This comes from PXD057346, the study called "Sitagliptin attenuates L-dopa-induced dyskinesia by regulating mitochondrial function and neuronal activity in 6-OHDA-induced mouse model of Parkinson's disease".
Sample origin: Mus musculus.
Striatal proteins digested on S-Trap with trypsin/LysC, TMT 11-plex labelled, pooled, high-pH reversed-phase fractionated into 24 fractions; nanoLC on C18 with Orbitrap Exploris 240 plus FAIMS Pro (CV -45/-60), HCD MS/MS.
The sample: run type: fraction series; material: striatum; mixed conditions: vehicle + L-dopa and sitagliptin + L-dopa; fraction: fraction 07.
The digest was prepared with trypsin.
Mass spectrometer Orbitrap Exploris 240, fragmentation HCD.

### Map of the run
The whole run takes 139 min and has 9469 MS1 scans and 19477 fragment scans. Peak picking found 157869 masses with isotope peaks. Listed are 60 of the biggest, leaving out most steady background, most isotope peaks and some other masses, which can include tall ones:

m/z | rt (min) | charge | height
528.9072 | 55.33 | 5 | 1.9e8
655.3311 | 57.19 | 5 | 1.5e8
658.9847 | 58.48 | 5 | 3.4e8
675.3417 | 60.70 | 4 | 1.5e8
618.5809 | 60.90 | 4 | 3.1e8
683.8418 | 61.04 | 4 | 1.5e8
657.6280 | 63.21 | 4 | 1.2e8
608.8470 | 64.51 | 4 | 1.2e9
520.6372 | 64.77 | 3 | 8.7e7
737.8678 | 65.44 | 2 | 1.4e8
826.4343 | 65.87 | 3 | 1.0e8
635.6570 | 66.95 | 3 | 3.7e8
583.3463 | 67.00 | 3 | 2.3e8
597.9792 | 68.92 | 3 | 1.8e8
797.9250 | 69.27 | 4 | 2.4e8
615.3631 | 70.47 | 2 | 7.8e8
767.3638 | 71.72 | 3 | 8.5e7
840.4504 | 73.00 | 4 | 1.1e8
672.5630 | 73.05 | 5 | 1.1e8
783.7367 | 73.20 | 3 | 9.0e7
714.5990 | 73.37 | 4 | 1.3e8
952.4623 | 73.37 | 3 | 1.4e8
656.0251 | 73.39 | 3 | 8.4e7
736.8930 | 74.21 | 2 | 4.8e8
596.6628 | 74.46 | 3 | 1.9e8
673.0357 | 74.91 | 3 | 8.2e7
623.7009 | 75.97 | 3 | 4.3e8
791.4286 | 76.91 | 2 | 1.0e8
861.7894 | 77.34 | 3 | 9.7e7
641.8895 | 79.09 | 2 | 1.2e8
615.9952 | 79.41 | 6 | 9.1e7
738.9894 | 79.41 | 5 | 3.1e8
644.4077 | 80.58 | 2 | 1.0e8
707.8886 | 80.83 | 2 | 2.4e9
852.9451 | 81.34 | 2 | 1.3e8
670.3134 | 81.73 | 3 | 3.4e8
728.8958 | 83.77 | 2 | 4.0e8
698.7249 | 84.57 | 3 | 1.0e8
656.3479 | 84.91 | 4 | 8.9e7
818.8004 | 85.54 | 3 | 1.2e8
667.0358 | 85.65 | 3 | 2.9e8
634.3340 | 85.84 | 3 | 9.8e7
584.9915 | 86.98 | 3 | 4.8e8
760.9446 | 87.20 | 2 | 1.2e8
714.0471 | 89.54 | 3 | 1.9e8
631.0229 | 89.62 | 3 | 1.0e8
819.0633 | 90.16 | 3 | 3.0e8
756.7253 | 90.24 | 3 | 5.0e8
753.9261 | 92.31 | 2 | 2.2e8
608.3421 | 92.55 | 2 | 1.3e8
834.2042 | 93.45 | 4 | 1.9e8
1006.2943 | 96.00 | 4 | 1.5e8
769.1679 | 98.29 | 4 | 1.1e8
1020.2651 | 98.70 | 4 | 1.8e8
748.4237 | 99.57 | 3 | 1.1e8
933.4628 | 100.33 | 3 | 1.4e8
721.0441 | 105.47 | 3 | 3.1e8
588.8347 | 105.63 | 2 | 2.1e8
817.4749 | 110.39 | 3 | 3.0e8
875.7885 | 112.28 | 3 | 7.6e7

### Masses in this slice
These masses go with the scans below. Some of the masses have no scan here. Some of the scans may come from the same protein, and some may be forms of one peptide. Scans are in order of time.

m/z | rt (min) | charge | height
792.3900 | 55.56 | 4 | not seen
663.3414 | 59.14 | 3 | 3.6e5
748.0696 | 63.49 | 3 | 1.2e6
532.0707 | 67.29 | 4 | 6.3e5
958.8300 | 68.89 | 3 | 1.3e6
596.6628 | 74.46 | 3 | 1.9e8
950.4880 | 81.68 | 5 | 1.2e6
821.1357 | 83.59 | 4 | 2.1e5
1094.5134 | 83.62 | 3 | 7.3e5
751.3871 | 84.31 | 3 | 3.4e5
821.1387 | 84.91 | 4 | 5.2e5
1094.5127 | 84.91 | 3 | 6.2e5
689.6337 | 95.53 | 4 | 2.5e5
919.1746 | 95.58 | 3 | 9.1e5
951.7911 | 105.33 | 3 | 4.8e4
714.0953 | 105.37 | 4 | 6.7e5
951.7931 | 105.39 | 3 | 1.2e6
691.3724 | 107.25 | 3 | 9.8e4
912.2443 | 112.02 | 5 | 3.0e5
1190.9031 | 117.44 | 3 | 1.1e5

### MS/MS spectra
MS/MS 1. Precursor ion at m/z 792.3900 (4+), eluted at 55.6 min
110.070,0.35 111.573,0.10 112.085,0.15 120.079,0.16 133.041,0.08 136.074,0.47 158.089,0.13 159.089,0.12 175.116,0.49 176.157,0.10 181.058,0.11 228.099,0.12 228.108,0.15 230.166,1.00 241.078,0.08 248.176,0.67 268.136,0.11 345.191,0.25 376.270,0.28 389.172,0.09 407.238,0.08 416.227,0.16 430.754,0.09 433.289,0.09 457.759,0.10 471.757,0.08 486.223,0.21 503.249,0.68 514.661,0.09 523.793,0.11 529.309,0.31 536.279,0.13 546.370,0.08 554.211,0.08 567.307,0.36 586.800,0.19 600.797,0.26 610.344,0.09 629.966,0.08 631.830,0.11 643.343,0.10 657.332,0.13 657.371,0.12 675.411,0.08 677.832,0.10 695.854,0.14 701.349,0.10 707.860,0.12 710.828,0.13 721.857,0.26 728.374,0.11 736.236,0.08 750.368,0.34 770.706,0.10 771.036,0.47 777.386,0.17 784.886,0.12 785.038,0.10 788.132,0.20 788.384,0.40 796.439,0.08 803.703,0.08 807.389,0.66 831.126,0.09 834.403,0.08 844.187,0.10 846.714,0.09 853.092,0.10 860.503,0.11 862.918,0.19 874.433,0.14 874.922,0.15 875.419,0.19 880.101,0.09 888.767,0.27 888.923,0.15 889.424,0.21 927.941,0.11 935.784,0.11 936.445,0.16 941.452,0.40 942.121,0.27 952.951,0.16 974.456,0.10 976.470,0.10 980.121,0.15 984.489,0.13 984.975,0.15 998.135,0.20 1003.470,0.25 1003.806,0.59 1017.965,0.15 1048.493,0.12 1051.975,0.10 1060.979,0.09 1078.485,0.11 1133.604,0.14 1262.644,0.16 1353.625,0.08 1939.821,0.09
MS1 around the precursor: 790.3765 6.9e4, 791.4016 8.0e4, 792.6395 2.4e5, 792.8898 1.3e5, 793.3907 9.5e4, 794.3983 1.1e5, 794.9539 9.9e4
Putative peptide: (+229.16)-DALQREEELEGNYQESWK(+229.16)PSGSR (0.99)
Assigned peaks:
m/z 230.166: cleaved tag
m/z 503.249: y5
m/z 807.389: b12²⁺
m/z 175.116: y1
m/z 136.074: Imm-Y
m/z 788.384: prec-NH3⁴⁺ isotope
m/z 941.452: y22³⁺
m/z 567.307: y8²⁺
m/z 750.368: b11²⁺
m/z 529.309: b3
m/z 888.767: b18³⁺
m/z 600.797: b8²⁺
m/z 721.857: b10²⁺
m/z 345.191: b1
m/z 486.223: y5-NH3
m/z 889.424: b13²⁺ isotope
m/z 788.132: prec-NH3⁴⁺
m/z 862.918: y13²⁺
m/z 777.386: y11²⁺
m/z 952.951: b14²⁺
m/z 416.227: b2
m/z 1262.644: y9
m/z 112.085: Imm-R-NH3
m/z 888.923: b13²⁺
m/z 695.854: y10²⁺
m/z 1133.604: y8
m/z 158.089: y1-NH3
m/z 536.279: b7²⁺
m/z 657.332: b9²⁺
m/z 159.089: Imm-W
m/z 657.371: b4
m/z 1048.493: y16²⁺
m/z 523.793: y7²⁺
m/z 631.830: y9²⁺
m/z 860.503: y6
m/z 1051.975: b16-H2O²⁺
m/z 1060.979: b16²⁺
m/z 389.172: y4-NH3
m/z 430.754: y6²⁺
m/z 834.403: y12²⁺
m/z 796.439: b5-NH3
m/z 471.757: b6²⁺
m/z 407.238: b5²⁺

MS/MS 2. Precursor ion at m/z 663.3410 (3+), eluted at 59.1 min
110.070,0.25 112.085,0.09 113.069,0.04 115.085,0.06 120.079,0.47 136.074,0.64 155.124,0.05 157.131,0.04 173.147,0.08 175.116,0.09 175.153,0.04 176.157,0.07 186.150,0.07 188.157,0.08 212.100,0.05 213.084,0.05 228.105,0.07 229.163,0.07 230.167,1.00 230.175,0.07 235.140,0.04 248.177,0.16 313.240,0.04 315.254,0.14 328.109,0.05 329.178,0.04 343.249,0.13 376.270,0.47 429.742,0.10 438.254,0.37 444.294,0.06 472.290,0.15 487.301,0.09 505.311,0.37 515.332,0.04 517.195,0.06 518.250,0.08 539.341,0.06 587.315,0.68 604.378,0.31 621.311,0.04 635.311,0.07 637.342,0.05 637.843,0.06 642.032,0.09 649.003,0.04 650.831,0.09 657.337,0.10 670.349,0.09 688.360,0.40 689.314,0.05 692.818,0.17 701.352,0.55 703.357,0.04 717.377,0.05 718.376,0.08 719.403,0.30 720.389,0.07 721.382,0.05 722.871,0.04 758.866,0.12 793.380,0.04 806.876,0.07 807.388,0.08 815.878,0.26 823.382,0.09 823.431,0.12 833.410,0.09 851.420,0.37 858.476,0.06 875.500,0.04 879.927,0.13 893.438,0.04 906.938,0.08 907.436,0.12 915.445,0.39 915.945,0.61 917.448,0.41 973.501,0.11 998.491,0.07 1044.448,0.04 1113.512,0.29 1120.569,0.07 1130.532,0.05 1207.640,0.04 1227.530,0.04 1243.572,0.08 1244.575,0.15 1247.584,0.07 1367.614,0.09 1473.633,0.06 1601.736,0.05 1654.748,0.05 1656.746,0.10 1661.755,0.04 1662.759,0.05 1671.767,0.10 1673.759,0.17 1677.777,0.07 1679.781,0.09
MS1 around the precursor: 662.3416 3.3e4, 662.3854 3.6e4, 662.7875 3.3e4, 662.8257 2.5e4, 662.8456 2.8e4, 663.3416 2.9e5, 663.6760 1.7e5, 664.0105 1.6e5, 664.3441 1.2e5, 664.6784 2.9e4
Putative peptide: (+229.16)-LEDTYFDRDVEK(+229.16) (0.99)
Assigned peaks:
m/z 230.167: cleaved tag
m/z 587.315: b3
m/z 136.074: Imm-Y
m/z 701.352: y9²⁺
m/z 376.270: y1
m/z 120.079: Imm-F
m/z 688.360: b4
m/z 438.254: y5²⁺
m/z 851.420: b5
m/z 505.311: y2
m/z 604.378: y3
m/z 719.403: y4
m/z 1113.512: b7
m/z 692.818: b9²⁺
m/z 472.290: b2
m/z 315.254: a1
m/z 343.249: b1
m/z 758.866: y10²⁺
m/z 823.431: a5
m/z 973.501: y6-NH3
m/z 429.742: y5-NH3²⁺
m/z 657.337: prec-H2O³⁺
m/z 670.349: b4-H2O
m/z 1367.614: b9-NH3
m/z 823.382: y11²⁺
m/z 487.301: y2-H2O
m/z 650.831: y8²⁺
m/z 112.085: Imm-R-NH3
m/z 833.410: b5-H2O
m/z 998.491: b6
m/z 635.311: b8²⁺
m/z 1120.569: y7-NH3
m/z 806.876: b11²⁺
m/z 444.294: a2
m/z 858.476: y5-NH3
m/z 875.500: y5

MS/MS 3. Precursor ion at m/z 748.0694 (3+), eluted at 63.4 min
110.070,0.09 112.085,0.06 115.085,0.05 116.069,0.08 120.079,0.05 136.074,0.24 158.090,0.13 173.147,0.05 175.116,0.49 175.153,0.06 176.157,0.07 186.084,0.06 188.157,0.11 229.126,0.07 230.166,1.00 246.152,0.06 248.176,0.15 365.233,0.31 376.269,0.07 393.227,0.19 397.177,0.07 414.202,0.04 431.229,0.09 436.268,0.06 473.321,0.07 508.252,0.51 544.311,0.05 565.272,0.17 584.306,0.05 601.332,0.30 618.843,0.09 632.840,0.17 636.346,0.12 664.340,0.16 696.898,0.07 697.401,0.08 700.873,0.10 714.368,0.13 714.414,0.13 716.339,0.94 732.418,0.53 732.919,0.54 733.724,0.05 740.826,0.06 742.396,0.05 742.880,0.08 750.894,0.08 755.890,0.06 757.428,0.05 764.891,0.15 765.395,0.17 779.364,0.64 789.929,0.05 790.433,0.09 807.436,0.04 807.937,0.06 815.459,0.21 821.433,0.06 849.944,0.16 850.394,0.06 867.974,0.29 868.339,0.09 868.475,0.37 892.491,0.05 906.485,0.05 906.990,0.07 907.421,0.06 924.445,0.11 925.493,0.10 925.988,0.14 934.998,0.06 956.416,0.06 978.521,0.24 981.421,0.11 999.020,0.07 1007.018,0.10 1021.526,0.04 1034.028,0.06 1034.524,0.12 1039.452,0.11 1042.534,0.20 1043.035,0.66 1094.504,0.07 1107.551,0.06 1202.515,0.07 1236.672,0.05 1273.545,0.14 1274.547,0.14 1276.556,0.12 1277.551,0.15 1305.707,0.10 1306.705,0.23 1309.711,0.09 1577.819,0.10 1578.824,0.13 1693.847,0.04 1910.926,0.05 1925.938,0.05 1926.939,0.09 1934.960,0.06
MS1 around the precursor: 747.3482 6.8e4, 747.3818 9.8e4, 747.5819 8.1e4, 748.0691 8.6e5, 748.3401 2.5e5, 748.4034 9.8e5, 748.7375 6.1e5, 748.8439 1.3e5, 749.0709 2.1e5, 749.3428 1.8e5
Putative peptide: (+229.16)-YDGVDAGK(+229.16)YTIGLGQAR (0.99)
Assigned peaks:
m/z 230.166: cleaved tag
m/z 779.364: b5
m/z 732.919: y12²⁺ isotope
m/z 732.418: y12²⁺
m/z 508.252: b2
m/z 175.116: y1
m/z 868.475: y15²⁺ isotope
m/z 365.233: a1
m/z 601.332: y6
m/z 867.974: y15²⁺
m/z 978.521: y9
m/z 136.074: Imm-Y
m/z 815.459: y8
m/z 393.227: b1
m/z 565.272: b3
m/z 632.840: b8²⁺
m/z 765.395: b10²⁺ isotope
m/z 849.944: b12²⁺
m/z 664.340: b4
m/z 764.891: b10²⁺
m/z 925.988: b14-H2O²⁺
m/z 714.414: y7
m/z 714.368: b9²⁺
m/z 158.090: y1-NH3
m/z 636.346: a4
m/z 925.493: y16²⁺
m/z 431.229: y4
m/z 790.433: y13²⁺ isotope
m/z 697.401: y11²⁺ isotope
m/z 696.898: y11²⁺
m/z 229.126: y2-NH3
m/z 999.020: b15²⁺
m/z 906.990: b13²⁺ isotope
m/z 755.890: b10-H2O²⁺
m/z 850.394: b6
m/z 112.085: Imm-R-NH3
m/z 821.433: b11²⁺
m/z 934.998: b14²⁺
m/z 246.152: y2
m/z 907.421: b7
m/z 186.084: GQ internal
m/z 789.929: y13²⁺
m/z 584.306: y6-NH3
m/z 906.485: b13²⁺
m/z 742.396: prec-NH3³⁺
m/z 544.311: y5
m/z 414.202: y4-NH3

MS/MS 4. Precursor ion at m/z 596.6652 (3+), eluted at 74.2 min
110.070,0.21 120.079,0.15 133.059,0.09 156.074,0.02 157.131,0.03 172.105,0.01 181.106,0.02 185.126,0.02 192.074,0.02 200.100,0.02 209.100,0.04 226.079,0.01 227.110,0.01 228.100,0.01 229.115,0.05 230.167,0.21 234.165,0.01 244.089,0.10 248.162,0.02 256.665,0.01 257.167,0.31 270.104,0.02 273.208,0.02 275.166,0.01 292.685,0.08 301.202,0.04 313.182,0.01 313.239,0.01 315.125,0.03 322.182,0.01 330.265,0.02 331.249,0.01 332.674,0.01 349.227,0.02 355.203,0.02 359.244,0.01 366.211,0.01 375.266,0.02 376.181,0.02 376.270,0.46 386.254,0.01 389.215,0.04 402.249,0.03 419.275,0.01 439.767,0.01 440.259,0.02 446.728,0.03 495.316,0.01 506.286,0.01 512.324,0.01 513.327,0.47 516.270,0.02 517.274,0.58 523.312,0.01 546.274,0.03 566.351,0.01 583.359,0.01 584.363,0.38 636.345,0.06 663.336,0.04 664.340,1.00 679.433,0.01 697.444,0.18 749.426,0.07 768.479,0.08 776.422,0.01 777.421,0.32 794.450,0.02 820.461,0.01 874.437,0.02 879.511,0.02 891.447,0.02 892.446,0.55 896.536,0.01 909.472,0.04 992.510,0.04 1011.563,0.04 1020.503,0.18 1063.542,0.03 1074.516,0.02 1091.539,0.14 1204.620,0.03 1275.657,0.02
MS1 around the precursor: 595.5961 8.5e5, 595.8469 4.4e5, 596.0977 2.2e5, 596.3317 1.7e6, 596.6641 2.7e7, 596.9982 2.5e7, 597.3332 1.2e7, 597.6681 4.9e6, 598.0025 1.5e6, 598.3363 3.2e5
Putative peptide: (+229.16)-ATDFIDQALAHK(+229.16) (0.99)
Assigned peaks:
m/z 664.340: b4
m/z 517.274: b3
m/z 892.446: b6
m/z 513.327: y2
m/z 376.270: y1
m/z 584.363: y3
m/z 777.421: b5
m/z 257.167: y2²⁺
m/z 110.070: Imm-H
m/z 230.167: cleaved tag
m/z 697.444: y4
m/z 1020.503: b7
m/z 120.079: Imm-F
m/z 1091.539: b8
m/z 244.089: DQ internal
m/z 292.685: y3²⁺
m/z 768.479: y5
m/z 749.426: a5
m/z 636.345: a4
m/z 229.115: ID internal
m/z 301.202: b1
m/z 1011.563: y7
m/z 992.510: a7
m/z 209.100: AH internal
m/z 1204.620: b9
m/z 315.125: DQA internal
m/z 157.131: AL-CO internal
m/z 402.249: b2
m/z 1063.542: a8
m/z 181.106: AH-CO internal
m/z 349.227: y4²⁺
m/z 879.511: y6-NH3
m/z 200.100: QA internal
m/z 440.259: y6-NH3²⁺
m/z 1074.516: b8-NH3
m/z 376.181: DFI internal
m/z 273.208: a1
m/z 1275.657: b10
m/z 185.126: AL internal
m/z 874.437: b6-H2O
m/z 495.316: y2-H2O
m/z 172.105: QA-CO internal
m/z 896.536: y6
m/z 566.351: y3-H2O
m/z 506.286: y7²⁺
m/z 322.182: LAH internal
m/z 679.433: y4-H2O
m/z 359.244: y1-NH3
m/z 313.182: QAL internal

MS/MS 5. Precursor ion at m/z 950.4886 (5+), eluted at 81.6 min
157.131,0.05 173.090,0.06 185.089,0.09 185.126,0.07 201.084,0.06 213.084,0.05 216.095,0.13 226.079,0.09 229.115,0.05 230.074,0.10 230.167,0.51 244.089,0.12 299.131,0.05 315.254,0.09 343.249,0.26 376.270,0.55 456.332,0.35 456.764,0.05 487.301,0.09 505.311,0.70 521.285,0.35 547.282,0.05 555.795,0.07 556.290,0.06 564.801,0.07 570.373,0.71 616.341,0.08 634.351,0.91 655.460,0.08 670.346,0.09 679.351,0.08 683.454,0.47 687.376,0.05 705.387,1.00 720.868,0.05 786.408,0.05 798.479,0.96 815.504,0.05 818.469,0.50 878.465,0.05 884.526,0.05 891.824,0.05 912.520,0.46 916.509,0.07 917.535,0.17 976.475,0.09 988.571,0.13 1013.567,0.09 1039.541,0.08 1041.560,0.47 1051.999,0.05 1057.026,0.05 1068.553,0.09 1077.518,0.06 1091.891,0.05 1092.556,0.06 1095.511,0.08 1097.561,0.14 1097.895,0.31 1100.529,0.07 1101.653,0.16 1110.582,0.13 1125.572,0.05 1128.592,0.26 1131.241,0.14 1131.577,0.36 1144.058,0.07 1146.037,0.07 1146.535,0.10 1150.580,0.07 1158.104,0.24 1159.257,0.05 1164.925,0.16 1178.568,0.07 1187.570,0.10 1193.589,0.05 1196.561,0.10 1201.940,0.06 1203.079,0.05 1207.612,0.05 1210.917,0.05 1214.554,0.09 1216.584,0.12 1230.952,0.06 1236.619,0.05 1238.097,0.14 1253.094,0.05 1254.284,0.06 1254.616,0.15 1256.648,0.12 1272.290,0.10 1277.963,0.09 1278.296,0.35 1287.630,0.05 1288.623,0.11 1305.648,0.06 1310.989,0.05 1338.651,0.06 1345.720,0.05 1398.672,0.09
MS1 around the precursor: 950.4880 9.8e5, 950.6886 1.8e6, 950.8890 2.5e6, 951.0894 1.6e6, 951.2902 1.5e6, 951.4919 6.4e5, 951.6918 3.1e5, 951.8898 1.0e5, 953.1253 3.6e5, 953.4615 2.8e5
Putative peptide: (+229.16)-IINLDNESQTTSSSNNEK(+229.16)PEQEK(+229.16)EEDIAVLAEEK(+229.16) (0.99)
Assigned peaks:
m/z 705.387: y4
m/z 798.479: b5
m/z 634.351: y3
m/z 570.373: b3
m/z 505.311: y2
m/z 376.270: y1
m/z 230.167: cleaved tag
m/z 818.469: y5
m/z 683.454: b4
m/z 1041.560: b7
m/z 912.520: b6
m/z 1131.577: y24³⁺ isotope
m/z 456.332: b2
m/z 1278.296: b28³⁺ isotope
m/z 1097.895: y23³⁺ isotope
m/z 1128.592: b8
m/z 343.249: b1
m/z 1158.104: y16²⁺
m/z 917.535: y6
m/z 1164.925: y25³⁺
m/z 1101.653: y8
m/z 1254.616: b27³⁺ isotope
m/z 1131.241: y24³⁺
m/z 1097.561: y23³⁺
m/z 216.095: SQ internal
m/z 1110.582: b8-H2O
m/z 988.571: y7
m/z 1256.648: b9
m/z 244.089: NE internal
m/z 1216.584: b26³⁺
m/z 230.074: DN internal
m/z 1277.963: b28³⁺
m/z 487.301: y2-H2O
m/z 226.079: NE-H2O internal
m/z 1013.567: a7
m/z 315.254: a1
m/z 1068.553: y22³⁺
m/z 655.460: a4
m/z 616.341: y3-H2O
m/z 1039.541: y21³⁺
m/z 185.126: IA internal
m/z 916.509: y12²⁺
m/z 173.090: AE-CO internal
m/z 201.084: AE internal
m/z 1254.284: b27³⁺
m/z 157.131: IA-CO internal
m/z 1236.619: y27³⁺
m/z 1207.612: y26³⁺
m/z 1310.989: b29³⁺
m/z 687.376: y4-H2O
m/z 884.526: a6
m/z 1345.720: y10
m/z 229.115: LD internal

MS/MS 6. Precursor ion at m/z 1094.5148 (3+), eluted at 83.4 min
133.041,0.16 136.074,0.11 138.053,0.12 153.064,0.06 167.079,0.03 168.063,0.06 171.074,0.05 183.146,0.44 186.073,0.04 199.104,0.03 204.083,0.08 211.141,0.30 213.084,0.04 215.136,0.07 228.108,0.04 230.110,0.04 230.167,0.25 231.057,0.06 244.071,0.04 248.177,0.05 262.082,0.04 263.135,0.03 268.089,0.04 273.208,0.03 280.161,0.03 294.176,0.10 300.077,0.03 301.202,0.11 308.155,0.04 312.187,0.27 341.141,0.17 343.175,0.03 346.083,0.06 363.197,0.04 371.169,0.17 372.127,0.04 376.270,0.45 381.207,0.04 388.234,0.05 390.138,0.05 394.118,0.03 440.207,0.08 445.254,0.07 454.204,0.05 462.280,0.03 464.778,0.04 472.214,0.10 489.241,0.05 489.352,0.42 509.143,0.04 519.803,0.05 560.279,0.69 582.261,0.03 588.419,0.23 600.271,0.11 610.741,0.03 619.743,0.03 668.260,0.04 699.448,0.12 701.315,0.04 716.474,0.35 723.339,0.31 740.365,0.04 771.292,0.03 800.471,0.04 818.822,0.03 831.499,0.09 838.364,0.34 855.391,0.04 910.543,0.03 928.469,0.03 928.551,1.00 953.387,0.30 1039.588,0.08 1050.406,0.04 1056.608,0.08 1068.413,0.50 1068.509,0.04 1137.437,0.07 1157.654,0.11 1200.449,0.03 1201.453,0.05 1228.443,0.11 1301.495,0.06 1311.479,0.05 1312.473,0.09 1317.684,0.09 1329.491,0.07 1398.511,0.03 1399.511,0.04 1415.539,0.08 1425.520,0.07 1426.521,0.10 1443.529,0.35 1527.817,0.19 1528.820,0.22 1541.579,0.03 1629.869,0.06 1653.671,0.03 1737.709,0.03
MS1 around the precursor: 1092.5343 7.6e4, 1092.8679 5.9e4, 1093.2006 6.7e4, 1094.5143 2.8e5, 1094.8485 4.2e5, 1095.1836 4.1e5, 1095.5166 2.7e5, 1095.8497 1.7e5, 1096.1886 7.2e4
Putative peptide: (+229.16)-ASGDYDN(+0.98)DC(+57.02)TNPITPLC(+57.02)TQPDQVIK(+229.16) (0.99)
Assigned peaks:
m/z 928.551: y6
m/z 560.279: b4
m/z 1068.413: b8
m/z 376.270: y1
m/z 183.146: PI-CO internal
m/z 489.352: y2
m/z 1443.529: b11
m/z 716.474: y4
m/z 838.364: b6
m/z 723.339: b5
m/z 211.141: PI internal
m/z 953.387: b7
m/z 312.187: PIT internal
m/z 230.167: cleaved tag
m/z 588.419: y3
m/z 1528.820: y11 isotope
m/z 1527.817: y11
m/z 341.141: QPD internal
m/z 371.169: PLC(+57.02) internal
m/z 133.041: Imm-C(cam)
m/z 699.448: y4-NH3
m/z 301.202: b1
m/z 1228.443: b9
m/z 600.271: PLC(+57.02)TQ internal
m/z 136.074: Imm-Y
m/z 1157.654: y8
m/z 472.214: TPLC(+57.02) internal
m/z 1426.521: b11-H2O isotope
m/z 294.176: PIT-H2O internal
m/z 1317.684: y9
m/z 831.499: y5
m/z 1312.473: b10-NH3
m/z 1056.608: y7
m/z 1415.539: a11
m/z 1039.588: y7-NH3
m/z 440.207: PDQV internal
m/z 445.254: b3
m/z 1425.520: b11-H2O
m/z 1329.491: b10
m/z 215.136: IT internal
m/z 346.083: DN(+0.98)D internal
m/z 231.057: DN(+0.98) internal
m/z 1301.495: a10
m/z 390.138: C(+57.02)TQ internal
m/z 519.803: y7-H2O²⁺
m/z 388.234: b2
m/z 1311.479: b10-H2O
m/z 230.110: TQ internal
m/z 244.071: C(+57.02)T-H2O internal
m/z 262.082: C(+57.02)T internal
m/z 1050.406: b8-H2O
m/z 372.127: C(+57.02)TQ-H2O internal
m/z 464.778: y6²⁺
m/z 509.143: DYDN(+0.98) internal
m/z 213.084: PD internal
m/z 1653.671: b13
m/z 199.104: TP internal
m/z 910.543: y6-H2O
m/z 1200.449: a9
m/z 273.208: a1
m/z 394.118: DYD internal

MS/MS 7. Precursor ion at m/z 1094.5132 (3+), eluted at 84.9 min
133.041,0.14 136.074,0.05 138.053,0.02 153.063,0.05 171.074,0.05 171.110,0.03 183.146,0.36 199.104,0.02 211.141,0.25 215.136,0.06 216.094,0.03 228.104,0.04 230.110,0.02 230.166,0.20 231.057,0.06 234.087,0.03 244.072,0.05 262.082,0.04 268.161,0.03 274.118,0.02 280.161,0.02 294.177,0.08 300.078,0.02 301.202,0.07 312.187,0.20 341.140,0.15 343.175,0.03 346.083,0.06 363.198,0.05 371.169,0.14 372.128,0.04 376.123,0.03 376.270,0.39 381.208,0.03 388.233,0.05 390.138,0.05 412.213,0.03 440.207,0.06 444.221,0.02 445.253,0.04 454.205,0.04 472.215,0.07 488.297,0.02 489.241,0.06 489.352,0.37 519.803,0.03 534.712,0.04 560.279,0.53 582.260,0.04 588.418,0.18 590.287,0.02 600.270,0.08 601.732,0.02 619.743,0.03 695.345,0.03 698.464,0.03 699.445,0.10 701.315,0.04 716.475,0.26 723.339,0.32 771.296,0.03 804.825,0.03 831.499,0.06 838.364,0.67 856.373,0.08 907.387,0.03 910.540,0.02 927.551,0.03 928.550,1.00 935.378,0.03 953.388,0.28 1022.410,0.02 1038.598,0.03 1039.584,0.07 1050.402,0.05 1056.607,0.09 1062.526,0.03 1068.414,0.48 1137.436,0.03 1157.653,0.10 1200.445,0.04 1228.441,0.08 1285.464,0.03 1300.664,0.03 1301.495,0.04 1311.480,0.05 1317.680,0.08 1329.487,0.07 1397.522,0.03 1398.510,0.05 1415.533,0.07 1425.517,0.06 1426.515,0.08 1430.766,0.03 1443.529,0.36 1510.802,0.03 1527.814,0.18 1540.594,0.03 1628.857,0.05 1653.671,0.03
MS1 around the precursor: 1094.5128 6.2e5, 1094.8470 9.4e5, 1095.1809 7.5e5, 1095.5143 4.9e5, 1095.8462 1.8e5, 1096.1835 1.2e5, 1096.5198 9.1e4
Same precursor as scan 6. The peaks in common include scan 6's y3, y4, y5, y6, y7, y8, y9 and y11.
Putative peptide: (+229.16)-ASGDYDN(+0.98)DC(+57.02)TNPITPLC(+57.02)TQPDQVIK(+229.16) (0.99)
Assigned peaks:
m/z 928.550: y6
m/z 838.364: b6
m/z 560.279: b4
m/z 1068.414: b8
m/z 376.270: y1
m/z 489.352: y2
m/z 1443.529: b11
m/z 183.146: PI-CO internal
m/z 723.339: b5
m/z 953.388: b7
m/z 716.475: y4
m/z 211.141: PI internal
m/z 312.187: PIT internal
m/z 230.166: cleaved tag
m/z 1527.814: y11
m/z 588.418: y3
m/z 341.140: QPD internal
m/z 371.169: PLC(+57.02) internal
m/z 133.041: Imm-C(cam)
m/z 1157.653: y8
m/z 699.445: y4-NH3
m/z 1056.607: y7
m/z 1317.680: y9
m/z 294.177: PIT-H2O internal
m/z 1228.441: b9
m/z 600.270: PLC(+57.02)TQ internal
m/z 1426.515: b11-NH3
m/z 1329.487: b10
m/z 1039.584: y7-NH3
m/z 1415.533: a11
m/z 301.202: b1
m/z 472.215: TPLC(+57.02) internal
m/z 231.057: DN(+0.98) internal
m/z 440.207: PDQV internal
m/z 831.499: y5
m/z 1425.517: b11-H2O
m/z 215.136: IT internal
m/z 346.083: DN(+0.98)D internal
m/z 1628.857: y12
m/z 390.138: C(+57.02)TQ internal
m/z 1050.402: b8-H2O
m/z 1311.480: b10-H2O
m/z 136.074: Imm-Y
m/z 388.233: b2
m/z 244.072: C(+57.02)T-H2O internal
m/z 445.253: b3
m/z 262.082: C(+57.02)T internal
m/z 1301.495: a10
m/z 372.128: C(+57.02)TQ-H2O internal
m/z 1200.445: a9
m/z 695.345: a5
m/z 234.087: C(+57.02)T-CO internal
m/z 1038.598: y7-H2O
m/z 216.094: TN internal
m/z 171.110: TP-CO internal
m/z 935.378: b7-H2O
m/z 1653.671: b13
m/z 698.464: y4-H2O
m/z 376.123: C(+57.02)TN internal
m/z 519.803: y7-H2O²⁺
m/z 1300.664: y9-NH3
m/z 1430.766: y10
m/z 274.118: LC(+57.02) internal
m/z 199.104: TP internal
m/z 230.110: TQ internal
m/z 910.540: y6-H2O

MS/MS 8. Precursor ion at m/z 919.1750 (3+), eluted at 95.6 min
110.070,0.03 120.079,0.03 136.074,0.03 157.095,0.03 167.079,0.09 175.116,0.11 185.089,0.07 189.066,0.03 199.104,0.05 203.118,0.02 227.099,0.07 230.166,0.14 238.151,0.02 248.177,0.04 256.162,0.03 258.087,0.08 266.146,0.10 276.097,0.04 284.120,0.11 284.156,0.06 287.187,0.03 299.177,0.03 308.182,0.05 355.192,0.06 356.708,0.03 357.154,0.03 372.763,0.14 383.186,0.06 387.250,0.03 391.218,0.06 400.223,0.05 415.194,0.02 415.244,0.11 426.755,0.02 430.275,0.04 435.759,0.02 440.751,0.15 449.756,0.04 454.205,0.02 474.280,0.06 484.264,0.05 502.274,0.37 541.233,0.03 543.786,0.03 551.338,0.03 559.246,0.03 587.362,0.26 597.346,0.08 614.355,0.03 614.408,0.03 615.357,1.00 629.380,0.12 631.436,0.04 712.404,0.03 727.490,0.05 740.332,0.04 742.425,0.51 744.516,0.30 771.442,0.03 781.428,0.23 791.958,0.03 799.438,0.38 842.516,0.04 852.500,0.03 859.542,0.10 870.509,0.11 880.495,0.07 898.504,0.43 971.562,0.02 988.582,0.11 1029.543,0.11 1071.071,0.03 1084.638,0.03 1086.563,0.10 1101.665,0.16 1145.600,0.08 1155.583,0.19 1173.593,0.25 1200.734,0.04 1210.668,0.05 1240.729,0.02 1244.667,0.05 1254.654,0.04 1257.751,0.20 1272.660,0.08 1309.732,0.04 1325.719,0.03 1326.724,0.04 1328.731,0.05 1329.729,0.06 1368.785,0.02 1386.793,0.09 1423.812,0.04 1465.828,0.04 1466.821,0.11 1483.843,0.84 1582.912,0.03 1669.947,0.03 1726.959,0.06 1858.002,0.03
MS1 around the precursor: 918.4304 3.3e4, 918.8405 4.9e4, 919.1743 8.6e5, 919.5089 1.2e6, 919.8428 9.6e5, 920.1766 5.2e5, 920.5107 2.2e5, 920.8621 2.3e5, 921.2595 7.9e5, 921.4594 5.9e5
Putative peptide: (+229.16)-GQSLPSVMGSVPEGVLEDIK(+229.16)VR (0.99)
Assigned peaks:
m/z 615.357: b4
m/z 1483.843: y11
m/z 742.425: y11²⁺
m/z 898.504: b7
m/z 799.438: b6
m/z 502.274: b3
m/z 744.516: y4
m/z 587.362: a4
m/z 1173.593: b10
m/z 781.428: b6-H2O
m/z 1257.751: y9
m/z 1155.583: b10-H2O
m/z 1101.665: y7
m/z 230.166: cleaved tag
m/z 372.763: y4²⁺
m/z 629.380: y9²⁺
m/z 175.116: y1
m/z 988.582: y6
m/z 415.244: b2
m/z 1029.543: b8
m/z 1466.821: y11-NH3
m/z 870.509: a7
m/z 284.120: PEG internal
m/z 859.542: y5
m/z 1086.563: b9
m/z 266.146: PSV-H2O internal
m/z 1386.793: y10
m/z 167.079: PS-H2O internal
m/z 1272.660: b11
m/z 1145.600: a10
m/z 597.346: b4-H2O
m/z 258.087: MGS-H2O internal
m/z 185.089: PS internal
m/z 880.495: b7-H2O
m/z 227.099: PE internal
m/z 474.280: a3
m/z 1726.959: y14
m/z 284.156: PSV internal
m/z 383.186: VPEG internal
m/z 484.264: b3-H2O
m/z 727.490: y4-NH3
m/z 1244.667: a11
m/z 199.104: PE-CO internal
m/z 1254.654: b11-H2O
m/z 842.516: y5-NH3
m/z 1465.828: y11-H2O
m/z 276.097: MGS internal
m/z 1200.734: y8
m/z 631.436: y3
m/z 430.275: y5²⁺
m/z 614.408: y3-NH3
m/z 1084.638: y7-NH3
m/z 1071.071: y18²⁺
m/z 287.187: b1
m/z 1858.002: y15
m/z 771.442: a6
m/z 1582.912: y12
m/z 189.066: MG internal
m/z 791.958: y12²⁺
m/z 157.095: GV internal
m/z 551.338: y7²⁺
m/z 387.250: a2
m/z 1669.947: y13
m/z 712.404: b5
m/z 559.246: PSVMGS internal
m/z 1368.785: y10-H2O
m/z 1240.729: y9-NH3
m/z 971.562: y6-NH3
m/z 415.194: PSVM internal

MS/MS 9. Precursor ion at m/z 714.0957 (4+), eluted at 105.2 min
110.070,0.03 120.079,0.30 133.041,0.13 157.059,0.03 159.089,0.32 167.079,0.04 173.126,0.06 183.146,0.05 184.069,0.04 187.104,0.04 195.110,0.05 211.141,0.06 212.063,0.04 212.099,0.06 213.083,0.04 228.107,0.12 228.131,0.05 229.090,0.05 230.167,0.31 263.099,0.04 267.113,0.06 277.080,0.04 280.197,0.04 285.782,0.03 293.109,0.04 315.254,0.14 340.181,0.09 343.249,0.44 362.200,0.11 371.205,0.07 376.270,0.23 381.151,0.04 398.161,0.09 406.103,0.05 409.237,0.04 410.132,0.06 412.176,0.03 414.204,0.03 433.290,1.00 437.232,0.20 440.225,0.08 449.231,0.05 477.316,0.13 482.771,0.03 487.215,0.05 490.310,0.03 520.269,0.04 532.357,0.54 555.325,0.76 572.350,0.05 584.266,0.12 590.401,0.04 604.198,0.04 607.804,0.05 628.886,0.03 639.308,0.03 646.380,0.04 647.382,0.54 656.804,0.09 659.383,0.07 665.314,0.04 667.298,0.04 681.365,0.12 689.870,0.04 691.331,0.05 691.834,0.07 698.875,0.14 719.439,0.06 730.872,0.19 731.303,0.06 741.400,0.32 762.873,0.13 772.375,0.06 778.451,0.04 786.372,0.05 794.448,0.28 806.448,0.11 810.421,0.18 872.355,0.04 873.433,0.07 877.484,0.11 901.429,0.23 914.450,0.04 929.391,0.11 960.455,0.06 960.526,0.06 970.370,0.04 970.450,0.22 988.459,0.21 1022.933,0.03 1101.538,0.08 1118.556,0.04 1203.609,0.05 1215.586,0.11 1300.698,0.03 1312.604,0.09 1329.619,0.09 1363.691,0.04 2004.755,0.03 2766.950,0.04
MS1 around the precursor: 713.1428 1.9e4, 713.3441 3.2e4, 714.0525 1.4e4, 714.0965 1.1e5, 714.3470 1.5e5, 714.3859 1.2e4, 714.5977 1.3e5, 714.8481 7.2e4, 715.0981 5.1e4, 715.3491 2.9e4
Putative peptide: (+229.16)-IPDWC(+57.02)SLNNPPLEM(+15.99)M(+15.99)FDVGK(+229.16) (0.99)
Assigned peaks:
m/z 433.290: y2
m/z 555.325: b3
m/z 532.357: y3
m/z 647.382: y4
m/z 343.249: b1
m/z 159.089: Imm-W
m/z 741.400: b4
m/z 230.167: cleaved tag
m/z 120.079: Imm-F
m/z 794.448: y5
m/z 376.270: y1
m/z 901.429: b5
m/z 970.450: b6-H2O
m/z 988.459: b6
m/z 437.232: PPLE internal
m/z 730.872: y11-CH4SO²⁺
m/z 315.254: a1
m/z 762.873: y11²⁺
m/z 133.041: Imm-C(cam)
m/z 584.266: PPLEM(+15.99) internal
m/z 877.484: y6-CH4SO
m/z 1215.586: b8
m/z 1329.619: b9
m/z 1312.604: b9-NH3
m/z 340.181: PLE internal
m/z 1101.538: b7
m/z 873.433: a5
m/z 211.141: PL internal
m/z 731.303: PPLEM(+15.99)M(+15.99) internal
m/z 212.099: NP internal
m/z 410.132: M(+15.99)FD internal
m/z 229.090: NN internal
m/z 487.215: PLEM(+15.99) internal
m/z 183.146: PL-CO internal
m/z 228.131: LN internal
m/z 195.110: PP internal
m/z 263.099: FD internal
m/z 277.080: EM(+15.99) internal
m/z 1363.691: y10-CH4SO
m/z 213.083: PD internal

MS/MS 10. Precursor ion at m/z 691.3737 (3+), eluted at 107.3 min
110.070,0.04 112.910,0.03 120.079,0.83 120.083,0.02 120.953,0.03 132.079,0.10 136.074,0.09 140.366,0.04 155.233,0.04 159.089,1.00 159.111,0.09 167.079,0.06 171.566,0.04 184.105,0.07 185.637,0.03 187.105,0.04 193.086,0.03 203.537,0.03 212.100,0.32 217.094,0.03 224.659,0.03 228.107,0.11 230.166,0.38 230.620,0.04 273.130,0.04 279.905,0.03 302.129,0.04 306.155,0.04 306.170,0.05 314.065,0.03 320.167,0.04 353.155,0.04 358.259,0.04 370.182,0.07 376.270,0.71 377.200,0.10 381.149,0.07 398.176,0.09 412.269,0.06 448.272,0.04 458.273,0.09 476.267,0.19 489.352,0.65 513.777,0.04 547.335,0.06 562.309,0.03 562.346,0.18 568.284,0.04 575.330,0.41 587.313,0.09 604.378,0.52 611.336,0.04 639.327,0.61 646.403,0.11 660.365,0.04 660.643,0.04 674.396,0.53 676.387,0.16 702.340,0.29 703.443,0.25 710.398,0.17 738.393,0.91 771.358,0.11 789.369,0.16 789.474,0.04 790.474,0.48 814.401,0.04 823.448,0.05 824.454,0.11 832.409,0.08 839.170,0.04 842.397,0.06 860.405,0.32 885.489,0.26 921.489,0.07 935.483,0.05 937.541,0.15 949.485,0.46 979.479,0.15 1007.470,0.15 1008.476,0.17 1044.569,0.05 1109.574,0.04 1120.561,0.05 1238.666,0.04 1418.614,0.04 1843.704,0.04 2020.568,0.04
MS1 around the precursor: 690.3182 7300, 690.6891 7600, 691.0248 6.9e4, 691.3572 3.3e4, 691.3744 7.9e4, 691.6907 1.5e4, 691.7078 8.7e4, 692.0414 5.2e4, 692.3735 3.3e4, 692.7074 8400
Putative peptide: (+229.16)-M(+15.99)VYVPNWFSVDLK(+229.16) (0.99)
Assigned peaks:
m/z 159.089: Imm-W
m/z 738.393: b4
m/z 120.079: Imm-F
m/z 376.270: y1
m/z 489.352: y2
m/z 639.327: b3
m/z 674.396: b4-CH4SO
m/z 604.378: y3
m/z 790.474: y5
m/z 949.485: b6
m/z 575.330: b3-CH4SO
m/z 230.166: cleaved tag
m/z 212.100: PN internal
m/z 885.489: b6-CH4SO
m/z 703.443: y4
m/z 476.267: b2
m/z 710.398: a4
m/z 937.541: y6
m/z 377.200: b1
m/z 159.111: SV-CO internal
m/z 398.176: PNW internal
m/z 136.074: Imm-Y
m/z 184.105: PN-CO internal
m/z 921.489: a6
m/z 412.269: b2-CH4SO
m/z 358.259: y1-H2O
m/z 611.336: a3
m/z 302.129: SVD internal
m/z 448.272: a2
m/z 187.105: SV internal
m/z 562.309: y7²⁺

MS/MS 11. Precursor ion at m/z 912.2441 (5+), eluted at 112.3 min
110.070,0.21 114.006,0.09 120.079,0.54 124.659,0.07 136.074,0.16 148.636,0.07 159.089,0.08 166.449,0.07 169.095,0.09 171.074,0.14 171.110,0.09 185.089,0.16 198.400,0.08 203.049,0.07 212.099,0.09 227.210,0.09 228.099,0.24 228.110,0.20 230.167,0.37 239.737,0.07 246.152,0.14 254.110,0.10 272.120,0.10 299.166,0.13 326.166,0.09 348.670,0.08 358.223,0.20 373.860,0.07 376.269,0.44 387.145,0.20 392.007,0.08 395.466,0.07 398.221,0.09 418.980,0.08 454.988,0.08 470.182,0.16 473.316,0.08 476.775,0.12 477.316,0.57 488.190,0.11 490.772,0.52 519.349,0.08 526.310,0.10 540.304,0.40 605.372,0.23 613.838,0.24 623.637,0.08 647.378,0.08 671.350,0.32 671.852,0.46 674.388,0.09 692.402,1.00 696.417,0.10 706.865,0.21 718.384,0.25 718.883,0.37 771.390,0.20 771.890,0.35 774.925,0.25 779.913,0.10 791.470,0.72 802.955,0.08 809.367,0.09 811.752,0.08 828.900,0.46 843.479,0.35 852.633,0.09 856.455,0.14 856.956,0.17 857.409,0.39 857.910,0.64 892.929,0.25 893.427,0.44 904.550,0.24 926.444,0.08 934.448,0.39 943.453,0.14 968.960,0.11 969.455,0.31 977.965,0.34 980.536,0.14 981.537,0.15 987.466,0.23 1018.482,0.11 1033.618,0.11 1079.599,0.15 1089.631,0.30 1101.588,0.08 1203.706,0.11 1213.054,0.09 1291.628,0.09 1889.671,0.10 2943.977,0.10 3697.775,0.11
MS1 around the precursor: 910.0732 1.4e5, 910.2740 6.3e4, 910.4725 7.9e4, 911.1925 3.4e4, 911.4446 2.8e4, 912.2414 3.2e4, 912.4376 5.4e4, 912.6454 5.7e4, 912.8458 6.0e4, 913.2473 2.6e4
Putative peptide: (+229.16)-QPLQFHVFDAEDGATSPSSDTFLGSTEC(+57.02)TLGQIVSQTK(+229.16) (0.99)
Assigned peaks:
m/z 692.402: y4
m/z 791.470: y5
m/z 857.910: b13²⁺ isotope
m/z 477.316: y2
m/z 120.079: Imm-F
m/z 490.772: b6²⁺
m/z 828.900: b12²⁺
m/z 671.852: b9²⁺ isotope
m/z 376.269: y1
m/z 893.427: b14²⁺ isotope
m/z 540.304: b7²⁺
m/z 857.409: b13²⁺
m/z 934.448: b15-H2O²⁺
m/z 230.167: cleaved tag
m/z 843.479: b5
m/z 771.890: b11²⁺ isotope
m/z 977.965: b16-H2O²⁺
m/z 671.350: b9²⁺
m/z 1089.631: y8
m/z 892.929: b14²⁺
m/z 904.550: y6
m/z 613.838: b8²⁺
m/z 605.372: y3
m/z 110.070: Imm-H
m/z 706.865: b10²⁺
m/z 771.390: b11²⁺
m/z 358.223: b1
m/z 387.145: PSSD internal
m/z 185.089: SP internal
m/z 981.537: b6 isotope
m/z 1079.599: b7
m/z 943.453: b15²⁺
m/z 980.536: b6
m/z 299.166: LGQ internal
m/z 488.190: PSSDT internal
m/z 254.110: SPS-H2O internal
m/z 272.120: SPS internal
m/z 696.417: b4
m/z 171.110: LG internal
m/z 674.388: y4-H2O

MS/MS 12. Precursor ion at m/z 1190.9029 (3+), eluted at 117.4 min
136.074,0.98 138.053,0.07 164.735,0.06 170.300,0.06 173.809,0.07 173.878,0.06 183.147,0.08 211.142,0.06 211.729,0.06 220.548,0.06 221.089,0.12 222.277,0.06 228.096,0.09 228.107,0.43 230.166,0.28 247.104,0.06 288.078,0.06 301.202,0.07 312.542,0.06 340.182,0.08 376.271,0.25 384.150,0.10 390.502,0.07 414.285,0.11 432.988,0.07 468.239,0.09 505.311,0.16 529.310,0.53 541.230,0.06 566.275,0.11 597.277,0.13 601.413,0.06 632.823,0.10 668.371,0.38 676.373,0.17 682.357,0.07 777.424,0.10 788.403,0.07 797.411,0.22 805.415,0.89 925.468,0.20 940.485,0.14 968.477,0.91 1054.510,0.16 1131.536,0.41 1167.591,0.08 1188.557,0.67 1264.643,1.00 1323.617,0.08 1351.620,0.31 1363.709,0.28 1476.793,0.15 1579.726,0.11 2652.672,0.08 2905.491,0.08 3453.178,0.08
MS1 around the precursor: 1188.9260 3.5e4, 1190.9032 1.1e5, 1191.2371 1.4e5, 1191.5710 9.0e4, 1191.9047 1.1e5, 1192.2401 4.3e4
Putative peptide: (+229.16)-AIDFEYYGYLDEDDGVIVPLEQEYEK(+229.16) (0.99)
Assigned peaks:
m/z 1264.643: y8
m/z 136.074: Imm-Y
m/z 968.477: b6
m/z 805.415: b5
m/z 1188.557: b8
m/z 529.310: b3
m/z 1131.536: b7
m/z 668.371: y3
m/z 1351.620: b9
m/z 230.166: cleaved tag
m/z 1363.709: y9
m/z 376.271: y1
m/z 797.411: y4
m/z 925.468: y5
m/z 676.373: b4
m/z 1054.510: y6
m/z 505.311: y2
m/z 1476.793: y10
m/z 940.485: a6
m/z 597.277: PLEQE internal
m/z 221.089: YG internal
m/z 414.285: b2
m/z 1579.726: b11
m/z 632.823: y8²⁺
m/z 777.424: a5
m/z 384.150: YYG internal
m/z 468.239: PLEQ internal
m/z 1167.591: y7
m/z 340.182: PLE internal
m/z 183.147: PL-CO internal
m/z 1323.617: a9
m/z 301.202: b1
m/z 682.357: y9²⁺
m/z 288.078: DDG internal
m/z 211.142: PL internal

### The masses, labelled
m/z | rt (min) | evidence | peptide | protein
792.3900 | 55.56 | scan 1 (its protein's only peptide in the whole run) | (+229.16)-DALQREEELEGNYQESWK(+229.16)PSGSR | Eloa (rests on one peptide)
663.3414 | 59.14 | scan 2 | (+229.16)-LEDTYFDRDVEK(+229.16) | Hmgcs1
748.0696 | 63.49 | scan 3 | (+229.16)-YDGVDAGK(+229.16)YTIGLGQAR | Hmgcs1
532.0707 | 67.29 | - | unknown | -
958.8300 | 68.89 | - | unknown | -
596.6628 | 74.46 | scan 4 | (+229.16)-ATDFIDQALAHK(+229.16) | Dusp3
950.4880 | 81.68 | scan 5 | (+229.16)-IINLDNESQTTSSSNNEK(+229.16)PEQEK(+229.16)EEDIAVLAEEK(+229.16) | Wdr48
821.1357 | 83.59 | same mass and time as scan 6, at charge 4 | (+229.16)-ASGDYDN(+0.98)DC(+57.02)TNPITPLC(+57.02)TQPDQVIK(+229.16) | Wdr48
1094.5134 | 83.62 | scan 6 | (+229.16)-ASGDYDN(+0.98)DC(+57.02)TNPITPLC(+57.02)TQPDQVIK(+229.16) | Wdr48
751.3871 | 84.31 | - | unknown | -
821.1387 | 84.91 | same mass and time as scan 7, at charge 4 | (+229.16)-ASGDYDN(+0.98)DC(+57.02)TNPITPLC(+57.02)TQPDQVIK(+229.16) | Wdr48
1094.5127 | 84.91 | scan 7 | (+229.16)-ASGDYDN(+0.98)DC(+57.02)TNPITPLC(+57.02)TQPDQVIK(+229.16) | Wdr48
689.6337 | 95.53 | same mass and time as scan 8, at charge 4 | (+229.16)-GQSLPSVMGSVPEGVLEDIK(+229.16)VR | Actr10
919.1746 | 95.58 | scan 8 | (+229.16)-GQSLPSVMGSVPEGVLEDIK(+229.16)VR | Actr10
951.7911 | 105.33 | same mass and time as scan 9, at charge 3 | (+229.16)-IPDWC(+57.02)SLNNPPLEM(+15.99)M(+15.99)FDVGK(+229.16) | Actr10
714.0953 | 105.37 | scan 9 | (+229.16)-IPDWC(+57.02)SLNNPPLEM(+15.99)M(+15.99)FDVGK(+229.16) | Actr10
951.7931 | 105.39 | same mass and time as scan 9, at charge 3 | (+229.16)-IPDWC(+57.02)SLNNPPLEM(+15.99)M(+15.99)FDVGK(+229.16) | Actr10
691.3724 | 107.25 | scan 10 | (+229.16)-M(+15.99)VYVPNWFSVDLK(+229.16) | Wdr48
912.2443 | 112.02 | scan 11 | (+229.16)-QPLQFHVFDAEDGATSPSSDTFLGSTEC(+57.02)TLGQIVSQTK(+229.16) | Cpne6
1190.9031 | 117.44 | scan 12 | (+229.16)-AIDFEYYGYLDEDDGVIVPLEQEYEK(+229.16) | Isy1

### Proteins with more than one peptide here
- Scans 2 and 3: 2 peptides of Hydroxymethylglutaryl-CoA synthase, cytoplasmic (Hmgcs1, Q8JZK9). These scans cover residues 39-55 and 306-317 of its 520 residues.
- Scans 5, 6, 7 and 10: 3 peptides of WD repeat-containing protein 48 (Wdr48, Q8BH57). These scans cover residues 334-358, 413-425 and 604-637 of its 676 residues.
- Scans 8 and 9: 2 peptides of Actin-related protein 10 (Actr10, Q9QZB7). These scans cover residues 192-213 and 384-403 of its 417 residues.